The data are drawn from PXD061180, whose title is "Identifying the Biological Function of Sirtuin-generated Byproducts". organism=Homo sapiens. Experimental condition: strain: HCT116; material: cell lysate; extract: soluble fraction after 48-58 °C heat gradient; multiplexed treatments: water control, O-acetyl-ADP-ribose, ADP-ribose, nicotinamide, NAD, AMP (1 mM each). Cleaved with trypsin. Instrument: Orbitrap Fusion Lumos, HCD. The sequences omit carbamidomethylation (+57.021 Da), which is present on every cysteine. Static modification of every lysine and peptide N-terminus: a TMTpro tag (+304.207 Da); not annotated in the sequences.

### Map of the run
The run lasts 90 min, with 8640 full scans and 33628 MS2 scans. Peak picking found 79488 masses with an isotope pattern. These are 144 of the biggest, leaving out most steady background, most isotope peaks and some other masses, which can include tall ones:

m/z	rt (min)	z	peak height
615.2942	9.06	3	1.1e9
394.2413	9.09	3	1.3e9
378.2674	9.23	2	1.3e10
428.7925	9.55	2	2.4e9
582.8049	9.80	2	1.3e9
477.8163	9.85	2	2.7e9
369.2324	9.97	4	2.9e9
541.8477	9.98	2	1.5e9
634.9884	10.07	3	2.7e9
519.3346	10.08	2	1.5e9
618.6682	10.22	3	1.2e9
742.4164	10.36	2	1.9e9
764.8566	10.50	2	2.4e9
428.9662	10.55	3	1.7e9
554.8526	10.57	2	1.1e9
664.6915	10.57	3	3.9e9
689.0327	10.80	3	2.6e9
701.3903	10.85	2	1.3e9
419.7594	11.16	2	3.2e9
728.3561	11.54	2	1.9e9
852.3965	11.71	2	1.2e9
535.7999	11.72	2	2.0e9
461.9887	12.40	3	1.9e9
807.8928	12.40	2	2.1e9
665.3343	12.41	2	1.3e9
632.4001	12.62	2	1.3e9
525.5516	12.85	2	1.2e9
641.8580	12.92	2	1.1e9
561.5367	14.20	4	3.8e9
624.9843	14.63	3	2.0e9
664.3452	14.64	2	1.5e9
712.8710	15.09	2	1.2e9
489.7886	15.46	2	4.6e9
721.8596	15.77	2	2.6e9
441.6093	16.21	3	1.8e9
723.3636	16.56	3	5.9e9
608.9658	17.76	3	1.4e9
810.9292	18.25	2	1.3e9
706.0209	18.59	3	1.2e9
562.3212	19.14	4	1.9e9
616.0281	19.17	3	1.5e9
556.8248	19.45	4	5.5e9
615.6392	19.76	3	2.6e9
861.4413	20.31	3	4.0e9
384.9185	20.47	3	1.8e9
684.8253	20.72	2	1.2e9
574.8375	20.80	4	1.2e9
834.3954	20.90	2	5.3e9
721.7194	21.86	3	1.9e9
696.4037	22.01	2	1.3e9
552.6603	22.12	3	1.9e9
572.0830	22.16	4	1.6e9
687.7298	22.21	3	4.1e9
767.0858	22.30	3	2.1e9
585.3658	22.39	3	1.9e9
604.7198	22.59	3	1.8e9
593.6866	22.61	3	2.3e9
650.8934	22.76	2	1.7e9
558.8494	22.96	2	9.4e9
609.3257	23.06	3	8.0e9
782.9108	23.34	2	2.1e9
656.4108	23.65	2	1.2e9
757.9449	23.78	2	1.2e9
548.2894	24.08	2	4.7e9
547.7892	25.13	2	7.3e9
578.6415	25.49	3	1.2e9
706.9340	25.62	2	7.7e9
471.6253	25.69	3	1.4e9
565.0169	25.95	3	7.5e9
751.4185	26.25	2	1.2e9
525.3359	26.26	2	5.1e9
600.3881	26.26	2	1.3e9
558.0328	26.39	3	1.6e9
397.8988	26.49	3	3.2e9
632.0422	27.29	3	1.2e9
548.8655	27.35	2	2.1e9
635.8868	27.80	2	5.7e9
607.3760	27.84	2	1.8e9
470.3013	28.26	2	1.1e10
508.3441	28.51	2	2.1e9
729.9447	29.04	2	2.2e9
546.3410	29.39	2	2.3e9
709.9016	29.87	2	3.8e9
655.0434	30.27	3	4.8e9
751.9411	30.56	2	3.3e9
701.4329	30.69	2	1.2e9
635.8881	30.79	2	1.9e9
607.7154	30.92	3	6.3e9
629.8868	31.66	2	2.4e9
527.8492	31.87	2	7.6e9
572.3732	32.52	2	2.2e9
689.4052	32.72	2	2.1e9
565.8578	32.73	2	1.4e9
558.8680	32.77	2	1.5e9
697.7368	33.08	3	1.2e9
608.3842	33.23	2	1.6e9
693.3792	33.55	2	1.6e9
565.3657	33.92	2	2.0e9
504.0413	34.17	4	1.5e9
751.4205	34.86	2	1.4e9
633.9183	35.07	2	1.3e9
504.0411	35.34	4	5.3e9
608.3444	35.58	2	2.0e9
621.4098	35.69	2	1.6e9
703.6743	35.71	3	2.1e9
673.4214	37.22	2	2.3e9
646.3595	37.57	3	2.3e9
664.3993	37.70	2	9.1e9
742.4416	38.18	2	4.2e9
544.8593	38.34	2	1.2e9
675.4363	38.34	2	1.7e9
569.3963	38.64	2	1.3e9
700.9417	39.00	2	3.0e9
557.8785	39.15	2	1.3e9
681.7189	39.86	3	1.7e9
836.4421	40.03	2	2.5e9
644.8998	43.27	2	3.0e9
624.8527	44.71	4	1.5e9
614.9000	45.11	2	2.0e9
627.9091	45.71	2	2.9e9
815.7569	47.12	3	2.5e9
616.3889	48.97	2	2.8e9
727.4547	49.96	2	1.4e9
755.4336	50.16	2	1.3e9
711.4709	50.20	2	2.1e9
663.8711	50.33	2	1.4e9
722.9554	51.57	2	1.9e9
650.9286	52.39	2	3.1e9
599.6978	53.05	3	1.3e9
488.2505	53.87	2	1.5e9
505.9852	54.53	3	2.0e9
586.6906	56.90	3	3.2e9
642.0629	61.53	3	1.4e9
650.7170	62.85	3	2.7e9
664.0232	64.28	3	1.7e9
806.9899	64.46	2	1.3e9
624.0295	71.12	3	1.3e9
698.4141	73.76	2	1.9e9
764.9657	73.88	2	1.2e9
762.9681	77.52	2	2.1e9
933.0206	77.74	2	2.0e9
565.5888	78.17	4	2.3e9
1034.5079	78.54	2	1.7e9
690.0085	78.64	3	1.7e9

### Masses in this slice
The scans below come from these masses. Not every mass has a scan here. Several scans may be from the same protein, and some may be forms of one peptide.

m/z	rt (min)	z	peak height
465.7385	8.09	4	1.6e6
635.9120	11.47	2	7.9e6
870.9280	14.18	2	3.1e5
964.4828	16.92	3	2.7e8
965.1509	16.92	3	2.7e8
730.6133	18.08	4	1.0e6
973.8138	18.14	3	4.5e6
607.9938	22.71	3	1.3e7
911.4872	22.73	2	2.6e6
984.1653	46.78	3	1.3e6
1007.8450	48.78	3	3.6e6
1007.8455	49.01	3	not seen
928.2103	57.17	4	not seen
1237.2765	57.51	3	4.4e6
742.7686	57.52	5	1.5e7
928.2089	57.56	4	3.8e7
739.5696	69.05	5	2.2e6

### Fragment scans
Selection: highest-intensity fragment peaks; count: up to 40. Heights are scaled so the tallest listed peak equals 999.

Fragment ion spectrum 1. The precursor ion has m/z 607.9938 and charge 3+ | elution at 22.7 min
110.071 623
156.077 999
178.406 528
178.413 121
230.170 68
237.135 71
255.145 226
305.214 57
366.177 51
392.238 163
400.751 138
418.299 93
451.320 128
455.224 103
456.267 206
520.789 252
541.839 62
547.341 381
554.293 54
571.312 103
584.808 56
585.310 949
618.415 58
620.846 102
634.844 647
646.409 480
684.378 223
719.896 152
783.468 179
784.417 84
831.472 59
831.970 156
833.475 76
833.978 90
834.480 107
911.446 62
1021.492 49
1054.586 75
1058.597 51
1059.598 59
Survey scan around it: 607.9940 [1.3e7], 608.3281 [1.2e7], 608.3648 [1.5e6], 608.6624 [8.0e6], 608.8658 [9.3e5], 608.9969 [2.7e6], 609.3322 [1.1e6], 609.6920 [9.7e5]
Suggested sequence: IEVHQEEVVAEVH [almost certain, 99%]
Source protein: A-kinase anchor protein 12 (AKAP12, Q02952)
Identified fragments: 156.077 -> y1, 255.145 -> y2, 455.224 -> y4, 554.293 -> y5, 911.446 -> y8, 418.299 -> b1, 547.341 -> b2, 646.409 -> b3, 783.468 -> b4, 392.238 -> b4²⁺, 456.267 -> b5²⁺, 520.789 -> b6²⁺, 585.310 -> b7²⁺, 634.844 -> b8²⁺, 684.378 -> b9²⁺, 719.896 -> b10²⁺, 784.417 -> b11²⁺, 237.135 -> y2-H2O, 366.177 -> y3-H2O, 1021.492 -> y9-H2O, 618.415 -> a3, 110.071 -> immonium H, 305.214 -> tag ion

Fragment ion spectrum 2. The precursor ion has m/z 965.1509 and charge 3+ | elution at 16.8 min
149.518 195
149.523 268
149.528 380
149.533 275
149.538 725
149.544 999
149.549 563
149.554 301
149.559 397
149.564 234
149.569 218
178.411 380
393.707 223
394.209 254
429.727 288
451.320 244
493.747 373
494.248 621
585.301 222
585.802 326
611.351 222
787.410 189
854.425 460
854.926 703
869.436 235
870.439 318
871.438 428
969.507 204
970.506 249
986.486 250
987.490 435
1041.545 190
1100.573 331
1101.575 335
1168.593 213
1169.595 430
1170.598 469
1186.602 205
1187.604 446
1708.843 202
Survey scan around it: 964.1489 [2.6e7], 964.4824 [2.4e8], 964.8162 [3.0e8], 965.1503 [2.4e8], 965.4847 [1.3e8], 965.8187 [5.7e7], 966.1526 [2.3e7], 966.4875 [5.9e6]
Suggested sequence: EQSHAEISPPAESGQAVEECK at M+2 [highly likely, 90%]
Source protein: A-kinase anchor protein 12 (AKAP12, Q02952)
Identified fragments: 451.320 -> y1, 611.351 -> y2, 869.436 -> y4, 393.707 -> b4²⁺, 986.486 -> b6, 493.747 -> b6²⁺, 1186.602 -> b8, 1168.593 -> b8-H2O, 394.209 -> b4²⁺+i, 494.248 -> b6²⁺+i, 870.439 -> y4+i, 871.438 -> y4+2i, 987.490 -> b6+i, 1169.595 -> b8-H2O+i, 1170.598 -> b8-H2O+2i, 1187.604 -> b8+i

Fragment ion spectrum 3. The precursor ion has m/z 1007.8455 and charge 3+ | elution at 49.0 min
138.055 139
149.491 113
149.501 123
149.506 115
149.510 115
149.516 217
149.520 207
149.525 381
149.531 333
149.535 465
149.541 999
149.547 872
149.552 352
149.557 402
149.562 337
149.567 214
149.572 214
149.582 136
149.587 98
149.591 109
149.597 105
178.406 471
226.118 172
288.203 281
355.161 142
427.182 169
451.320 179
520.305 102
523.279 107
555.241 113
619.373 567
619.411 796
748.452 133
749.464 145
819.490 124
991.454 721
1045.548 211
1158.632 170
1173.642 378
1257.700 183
Suggested sequence: AGSVPAEELVEM[+15.9949]DAEPQEAEPAK [highly likely, 90%]
Source protein: A-kinase anchor protein 12 (AKAP12, Q02952)
Identified fragments: 451.320 -> y1, 619.411 -> y3, 748.452 -> y4, 819.490 -> y5, 1173.642 -> y8, 520.305 -> b3, 619.373 -> b4, 1045.548 -> b8, 1158.632 -> b9, 1257.700 -> b10, 355.161 -> EPQ internal, 427.182 -> PAEE internal, 555.241 -> PQEAE internal

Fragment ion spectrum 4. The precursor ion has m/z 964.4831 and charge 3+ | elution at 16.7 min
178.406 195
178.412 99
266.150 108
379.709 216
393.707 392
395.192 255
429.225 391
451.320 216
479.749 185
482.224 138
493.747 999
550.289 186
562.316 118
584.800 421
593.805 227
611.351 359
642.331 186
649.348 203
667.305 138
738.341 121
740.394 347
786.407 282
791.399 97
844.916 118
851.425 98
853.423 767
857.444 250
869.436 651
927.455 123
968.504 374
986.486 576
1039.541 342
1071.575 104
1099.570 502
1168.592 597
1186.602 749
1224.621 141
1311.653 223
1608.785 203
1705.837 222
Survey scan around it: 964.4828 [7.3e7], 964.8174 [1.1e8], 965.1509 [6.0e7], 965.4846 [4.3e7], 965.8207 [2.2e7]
Suggested sequence: EQSHAEISPPAESGQAVEECK [almost certain, 99%]
Source protein: A-kinase anchor protein 12 (AKAP12, Q02952)
Identified fragments: 451.320 -> y1, 611.351 -> y2, 740.394 -> y3, 869.436 -> y4, 968.504 -> y5, 1039.541 -> y6, 1224.621 -> y8, 1311.653 -> y9, 1608.785 -> y12, 1705.837 -> y13, 853.423 -> y13²⁺, 562.316 -> b2, 649.348 -> b3, 786.407 -> b4, 393.707 -> b4²⁺, 857.444 -> b5, 429.225 -> b5²⁺, 986.486 -> b6, 493.747 -> b6²⁺, 1099.570 -> b7, 550.289 -> b7²⁺, 1186.602 -> b8, 593.805 -> b8²⁺, 642.331 -> b9²⁺, 851.425 -> y4-H2O, 844.916 -> y13-NH3²⁺, 1168.592 -> b8-H2O, 584.800 -> b8-H2O²⁺, 1071.575 -> a7, 266.150 -> PPA internal, 395.192 -> PPAE internal, 482.224 -> PPAES internal

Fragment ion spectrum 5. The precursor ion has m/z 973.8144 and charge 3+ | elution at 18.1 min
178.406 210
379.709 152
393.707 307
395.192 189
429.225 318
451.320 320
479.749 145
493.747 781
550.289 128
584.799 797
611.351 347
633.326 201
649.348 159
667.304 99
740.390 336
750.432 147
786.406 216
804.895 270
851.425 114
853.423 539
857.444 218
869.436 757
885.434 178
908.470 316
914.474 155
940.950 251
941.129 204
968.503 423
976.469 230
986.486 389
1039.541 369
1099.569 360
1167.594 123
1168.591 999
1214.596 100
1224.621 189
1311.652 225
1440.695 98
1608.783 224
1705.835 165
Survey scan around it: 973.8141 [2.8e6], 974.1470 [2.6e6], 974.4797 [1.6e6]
Compared with scan 4, this peptide measures about 27.99 Da heavier. The peaks in common include that scan's y2, y3, y4, y5, y6, y8, y13 and y13²⁺. Shifted by that mass: scan 4's b8 to 1214.596.
Suggested sequence: EQSHAEIS[+27.9949]PPAESGQAVEECK [highly likely, 90%]
Source protein: A-kinase anchor protein 12 (AKAP12, Q02952)
Identified fragments: 451.320 -> y1, 611.351 -> y2, 740.390 -> y3, 869.436 -> y4, 968.503 -> y5, 1039.541 -> y6, 1167.594 -> y7, 1224.621 -> y8, 1440.695 -> y10, 1705.835 -> y13, 853.423 -> y13²⁺, 649.348 -> b3, 786.406 -> b4, 393.707 -> b4²⁺, 857.444 -> b5, 429.225 -> b5²⁺, 986.486 -> b6, 493.747 -> b6²⁺, 1099.569 -> b7, 550.289 -> b7²⁺, 1214.596 -> b8, 1311.652 -> b9, 1608.783 -> b12, 804.895 -> b12²⁺, 940.950 -> b15²⁺, 976.469 -> b16²⁺, 851.425 -> y4-H2O, 395.192 -> PPAE internal

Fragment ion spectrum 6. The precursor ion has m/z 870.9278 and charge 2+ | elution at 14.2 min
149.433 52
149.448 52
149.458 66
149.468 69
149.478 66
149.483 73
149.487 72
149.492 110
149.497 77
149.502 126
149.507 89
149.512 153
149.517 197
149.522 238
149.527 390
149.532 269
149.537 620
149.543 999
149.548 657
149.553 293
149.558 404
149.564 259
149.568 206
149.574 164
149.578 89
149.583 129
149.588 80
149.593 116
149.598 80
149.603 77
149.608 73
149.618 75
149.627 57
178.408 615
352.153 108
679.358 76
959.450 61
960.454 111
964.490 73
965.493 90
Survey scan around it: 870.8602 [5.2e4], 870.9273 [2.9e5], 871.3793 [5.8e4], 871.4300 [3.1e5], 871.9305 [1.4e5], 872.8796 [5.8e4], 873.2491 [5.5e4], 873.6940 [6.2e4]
Suggested sequence: SAESPTSPVTSETGS [about even, 60%]
Source protein: A-kinase anchor protein 12 (AKAP12, Q02952), if the peptide is right
Identified fragments: 679.358 -> b4, 964.490 -> b7

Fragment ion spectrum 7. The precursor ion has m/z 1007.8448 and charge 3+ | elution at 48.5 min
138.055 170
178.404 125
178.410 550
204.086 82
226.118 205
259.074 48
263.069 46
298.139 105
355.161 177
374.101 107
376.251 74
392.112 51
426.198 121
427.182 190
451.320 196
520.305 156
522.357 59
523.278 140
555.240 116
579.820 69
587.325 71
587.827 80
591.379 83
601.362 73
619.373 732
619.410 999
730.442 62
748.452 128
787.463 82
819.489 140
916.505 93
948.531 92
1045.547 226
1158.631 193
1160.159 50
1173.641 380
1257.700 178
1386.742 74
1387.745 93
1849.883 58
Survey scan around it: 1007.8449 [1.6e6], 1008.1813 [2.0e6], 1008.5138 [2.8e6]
Same precursor as scan 3 and at about the same time. The peaks in common include scan 3's b8, b9, b10, y1, y3, y4, y5 and y8.
Suggested sequence: AGSVPAEELVEM[+15.9949]DAEPQEAEPAK [almost certain, 99%]
Source protein: A-kinase anchor protein 12 (AKAP12, Q02952)
Identified fragments: 451.320 -> y1, 522.357 -> y2, 619.410 -> y3, 748.452 -> y4, 819.489 -> y5, 948.531 -> y6, 1173.641 -> y8, 587.325 -> y8²⁺, 376.251 -> b1, 520.305 -> b3, 619.373 -> b4, 787.463 -> b6, 916.505 -> b7, 1045.547 -> b8, 1158.631 -> b9, 1257.700 -> b10, 1386.742 -> b11, 730.442 -> y4-H2O, 601.362 -> b4-H2O, 591.379 -> a4, 226.118 -> PQ internal, 263.069 -> M[+15.9949]D internal, 298.139 -> PAE internal, 355.161 -> EPQ internal, 374.101 -> EM[+15.9949]D-H2O internal, 392.112 -> EM[+15.9949]D internal, 426.198 -> AEPQ internal, 427.182 -> PAEE internal, 555.240 -> PQEAE internal, 587.827 -> y8²⁺+i, 1387.745 -> b11+i

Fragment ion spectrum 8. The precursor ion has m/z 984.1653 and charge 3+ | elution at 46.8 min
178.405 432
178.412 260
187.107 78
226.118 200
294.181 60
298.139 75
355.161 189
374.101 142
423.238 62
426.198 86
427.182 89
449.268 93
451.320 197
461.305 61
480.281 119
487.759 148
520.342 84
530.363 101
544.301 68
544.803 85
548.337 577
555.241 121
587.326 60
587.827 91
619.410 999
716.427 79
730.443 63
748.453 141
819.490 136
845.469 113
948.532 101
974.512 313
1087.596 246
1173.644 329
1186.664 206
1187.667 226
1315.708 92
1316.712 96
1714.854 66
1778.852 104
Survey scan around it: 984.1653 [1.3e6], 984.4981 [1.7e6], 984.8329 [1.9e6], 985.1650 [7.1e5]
Against scan 7, the neutral mass is about 71.04 Da lighter. Shared peaks include scan 7's y1, y3, y4, y5, y6, y8 and y8²⁺. Moved by the same mass: scan 7's b3 to 449.268 (b2 here), b4 to 548.337 (b3 here), b6 to 716.427 (b5 here), b7 to 845.469 (b6 here), b8 to 974.512 (b7 here).
Suggested sequence: GSVPAEELVEM[+15.9949]DAEPQEAEPAK [almost certain, 99%]
Source protein: A-kinase anchor protein 12 (AKAP12, Q02952)
Identified fragments: 451.320 -> y1, 619.410 -> y3, 748.453 -> y4, 819.490 -> y5, 948.532 -> y6, 1173.644 -> y8, 587.326 -> y8²⁺, 449.268 -> b2, 548.337 -> b3, 716.427 -> b5, 845.469 -> b6, 974.512 -> b7, 1087.596 -> b8, 1186.664 -> b9, 1315.708 -> b10, 730.443 -> y4-H2O, 520.342 -> a3, 187.107 -> SV internal, 226.118 -> PQ internal, 298.139 -> PAE internal, 355.161 -> EPQ internal, 426.198 -> AEPQ internal, 427.182 -> PAEE internal, 555.241 -> PQEAE internal, 1187.667 -> b9+i, 1316.712 -> b10+i

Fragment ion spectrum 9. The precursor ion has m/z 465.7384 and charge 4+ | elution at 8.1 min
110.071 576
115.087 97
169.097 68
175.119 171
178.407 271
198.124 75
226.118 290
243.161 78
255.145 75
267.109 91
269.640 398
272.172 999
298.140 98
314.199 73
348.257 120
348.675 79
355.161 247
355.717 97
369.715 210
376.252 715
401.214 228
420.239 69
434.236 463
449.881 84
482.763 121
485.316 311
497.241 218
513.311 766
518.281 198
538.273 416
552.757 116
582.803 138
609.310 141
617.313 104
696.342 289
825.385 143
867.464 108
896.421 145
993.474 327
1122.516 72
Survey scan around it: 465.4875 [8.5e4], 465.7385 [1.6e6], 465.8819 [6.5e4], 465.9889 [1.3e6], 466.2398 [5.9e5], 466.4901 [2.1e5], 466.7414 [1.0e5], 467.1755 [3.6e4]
Suggested sequence: AHPQEPAESAHEPR [almost certain, 99%]
Source protein: A-kinase anchor protein 12 (AKAP12, Q02952)
Identified fragments: 175.119 -> y1, 272.172 -> y2, 401.214 -> y3, 538.273 -> y4, 269.640 -> y4²⁺, 609.310 -> y5, 696.342 -> y6, 348.675 -> y6²⁺, 825.385 -> y7, 896.421 -> y8, 993.474 -> y9, 497.241 -> y9²⁺, 1122.516 -> y10, 449.881 -> y12³⁺, 376.252 -> b1, 513.311 -> b2, 369.715 -> b4²⁺, 867.464 -> b5, 434.236 -> b5²⁺, 482.763 -> b6²⁺, 518.281 -> b7²⁺, 582.803 -> b8²⁺, 255.145 -> y2-NH3, 552.757 -> y10-H2O²⁺, 617.313 -> b9-H2O²⁺, 348.257 -> a1, 485.316 -> a2, 169.097 -> PA internal, 198.124 -> PQ-CO internal, 226.118 -> PQ internal, 267.109 -> HE internal, 298.140 -> EPA internal, 355.161 -> PQE internal, 110.071 -> immonium H

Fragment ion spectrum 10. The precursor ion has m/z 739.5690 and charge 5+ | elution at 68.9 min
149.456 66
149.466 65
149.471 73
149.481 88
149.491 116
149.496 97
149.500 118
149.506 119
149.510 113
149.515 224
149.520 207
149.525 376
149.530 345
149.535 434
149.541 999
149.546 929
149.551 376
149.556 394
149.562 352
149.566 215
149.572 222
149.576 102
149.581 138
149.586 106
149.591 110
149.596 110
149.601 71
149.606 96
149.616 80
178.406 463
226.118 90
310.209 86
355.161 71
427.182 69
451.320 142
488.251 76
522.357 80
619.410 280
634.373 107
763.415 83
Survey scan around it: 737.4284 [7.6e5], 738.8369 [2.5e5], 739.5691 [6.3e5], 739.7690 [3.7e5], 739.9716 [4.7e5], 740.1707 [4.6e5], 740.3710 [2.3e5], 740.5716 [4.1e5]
Against scan 7, the neutral mass is about 672.30 Da heavier. Shared peaks include that scan's y1, y2 and y3.
Suggested sequence: TEVEETAGSVPAEELVEMDAEPQEAEPAK [about even, 60%]
Source protein: A-kinase anchor protein 12 (AKAP12, Q02952), if the peptide is right
Identified fragments: 451.320 -> y1, 522.357 -> y2, 619.410 -> y3, 310.209 -> y3²⁺, 634.373 -> b3, 763.415 -> b4

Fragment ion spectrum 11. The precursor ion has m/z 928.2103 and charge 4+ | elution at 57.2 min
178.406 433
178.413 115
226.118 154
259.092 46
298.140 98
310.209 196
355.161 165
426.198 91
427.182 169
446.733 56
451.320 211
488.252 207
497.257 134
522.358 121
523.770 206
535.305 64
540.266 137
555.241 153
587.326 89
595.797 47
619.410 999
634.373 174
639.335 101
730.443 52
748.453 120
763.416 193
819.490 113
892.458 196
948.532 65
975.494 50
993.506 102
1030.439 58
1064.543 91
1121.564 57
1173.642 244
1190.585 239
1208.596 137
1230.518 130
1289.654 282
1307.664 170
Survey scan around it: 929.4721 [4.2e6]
Relative to scan 3, the neutral mass is about 688.30 Da heavier. Shared peaks include that scan's y1, y3, y4, y5 and y8. Shifted by that mass: that scan's b3 to 1208.596 (b9 here), b4 to 1307.664 (b10 here).
Suggested sequence: TEVEETAGSVPAEELVEM[+15.9949]DAEPQEAEPAK [almost certain, 99%]
Source protein: A-kinase anchor protein 12 (AKAP12, Q02952)
Identified fragments: 451.320 -> y1, 522.358 -> y2, 619.410 -> y3, 310.209 -> y3²⁺, 748.453 -> y4, 819.490 -> y5, 948.532 -> y6, 1173.642 -> y8, 587.326 -> y8²⁺, 535.305 -> b2, 634.373 -> b3, 763.416 -> b4, 892.458 -> b5, 993.506 -> b6, 1064.543 -> b7, 1121.564 -> b8, 1208.596 -> b9, 1307.664 -> b10, 730.443 -> y4-H2O, 975.494 -> b6-H2O, 1190.585 -> b9-H2O, 1289.654 -> b10-H2O, 226.118 -> PQ internal, 259.092 -> EE internal, 298.140 -> PAE internal, 355.161 -> EPQ internal, 426.198 -> AEPQ internal, 427.182 -> PAEE internal, 540.266 -> PAEEL internal, 555.241 -> PQEAE internal, 639.335 -> PAEELV internal

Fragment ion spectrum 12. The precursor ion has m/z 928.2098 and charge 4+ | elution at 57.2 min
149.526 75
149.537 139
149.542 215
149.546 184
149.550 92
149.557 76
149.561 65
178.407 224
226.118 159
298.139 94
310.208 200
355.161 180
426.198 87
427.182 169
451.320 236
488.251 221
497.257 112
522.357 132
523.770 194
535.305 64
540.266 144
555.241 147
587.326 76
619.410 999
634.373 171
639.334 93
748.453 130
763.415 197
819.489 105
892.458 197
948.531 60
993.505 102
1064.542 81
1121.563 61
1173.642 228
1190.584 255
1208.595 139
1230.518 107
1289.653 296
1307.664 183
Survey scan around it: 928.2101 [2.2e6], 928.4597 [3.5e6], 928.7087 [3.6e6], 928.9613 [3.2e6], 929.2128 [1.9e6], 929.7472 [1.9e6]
The same precursor as scan 11 and at about the same time. The peaks in common include that scan's y2, y3, y3²⁺, y4, y5, y6, y8 and y8²⁺.
Suggested sequence: TEVEETAGSVPAEELVEM[+15.9949]DAEPQEAEPAK [almost certain, 99%]
Source protein: A-kinase anchor protein 12 (AKAP12, Q02952)
Identified fragments: 451.320 -> y1, 522.357 -> y2, 619.410 -> y3, 310.208 -> y3²⁺, 748.453 -> y4, 819.489 -> y5, 948.531 -> y6, 1173.642 -> y8, 587.326 -> y8²⁺, 535.305 -> b2, 634.373 -> b3, 763.415 -> b4, 892.458 -> b5, 993.505 -> b6, 1064.542 -> b7, 1121.563 -> b8, 1208.595 -> b9, 1307.664 -> b10, 1190.584 -> b9-H2O, 1289.653 -> b10-H2O, 226.118 -> PQ internal, 298.139 -> PAE internal, 355.161 -> EPQ internal, 426.198 -> AEPQ internal, 427.182 -> PAEE internal, 540.266 -> PAEEL internal, 555.241 -> PQEAE internal, 639.334 -> PAEELV internal

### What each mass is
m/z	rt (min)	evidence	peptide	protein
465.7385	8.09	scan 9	AHPQEPAESAHEPR	AKAP12
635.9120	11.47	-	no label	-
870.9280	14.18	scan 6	SAESPTSPVTSETGS (uncertain)	AKAP12, if the peptide is right
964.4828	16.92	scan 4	EQSHAEISPPAESGQAVEECK	AKAP12
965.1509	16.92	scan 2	EQSHAEISPPAESGQAVEECK at M+2	AKAP12
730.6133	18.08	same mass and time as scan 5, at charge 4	EQSHAEIS[+27.9949]PPAESGQAVEECK	AKAP12
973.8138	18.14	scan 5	EQSHAEIS[+27.9949]PPAESGQAVEECK	AKAP12
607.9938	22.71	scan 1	IEVHQEEVVAEVH	AKAP12
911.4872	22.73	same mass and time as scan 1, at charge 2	IEVHQEEVVAEVH	AKAP12
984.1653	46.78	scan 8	GSVPAEELVEM[+15.9949]DAEPQEAEPAK	AKAP12
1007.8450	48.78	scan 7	AGSVPAEELVEM[+15.9949]DAEPQEAEPAK	AKAP12
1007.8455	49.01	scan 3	AGSVPAEELVEM[+15.9949]DAEPQEAEPAK	AKAP12
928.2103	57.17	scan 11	TEVEETAGSVPAEELVEM[+15.9949]DAEPQEAEPAK	AKAP12
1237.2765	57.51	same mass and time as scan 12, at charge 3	TEVEETAGSVPAEELVEM[+15.9949]DAEPQEAEPAK	AKAP12
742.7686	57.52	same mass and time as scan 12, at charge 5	TEVEETAGSVPAEELVEM[+15.9949]DAEPQEAEPAK	AKAP12
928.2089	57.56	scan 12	TEVEETAGSVPAEELVEM[+15.9949]DAEPQEAEPAK	AKAP12
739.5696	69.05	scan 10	TEVEETAGSVPAEELVEMDAEPQEAEPAK (uncertain)	AKAP12, if the peptide is right

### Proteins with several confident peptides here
- Scans 1, 2, 3, 4, 5, 7, 8, 9, 11 and 12: 6 peptides of A-kinase anchor protein 12 (AKAP12, Q02952). These scans cover residues 246-266, 356-369, 408-420 and 433-461 of its 1782 residues. Scans 6 and 10 may belong here too.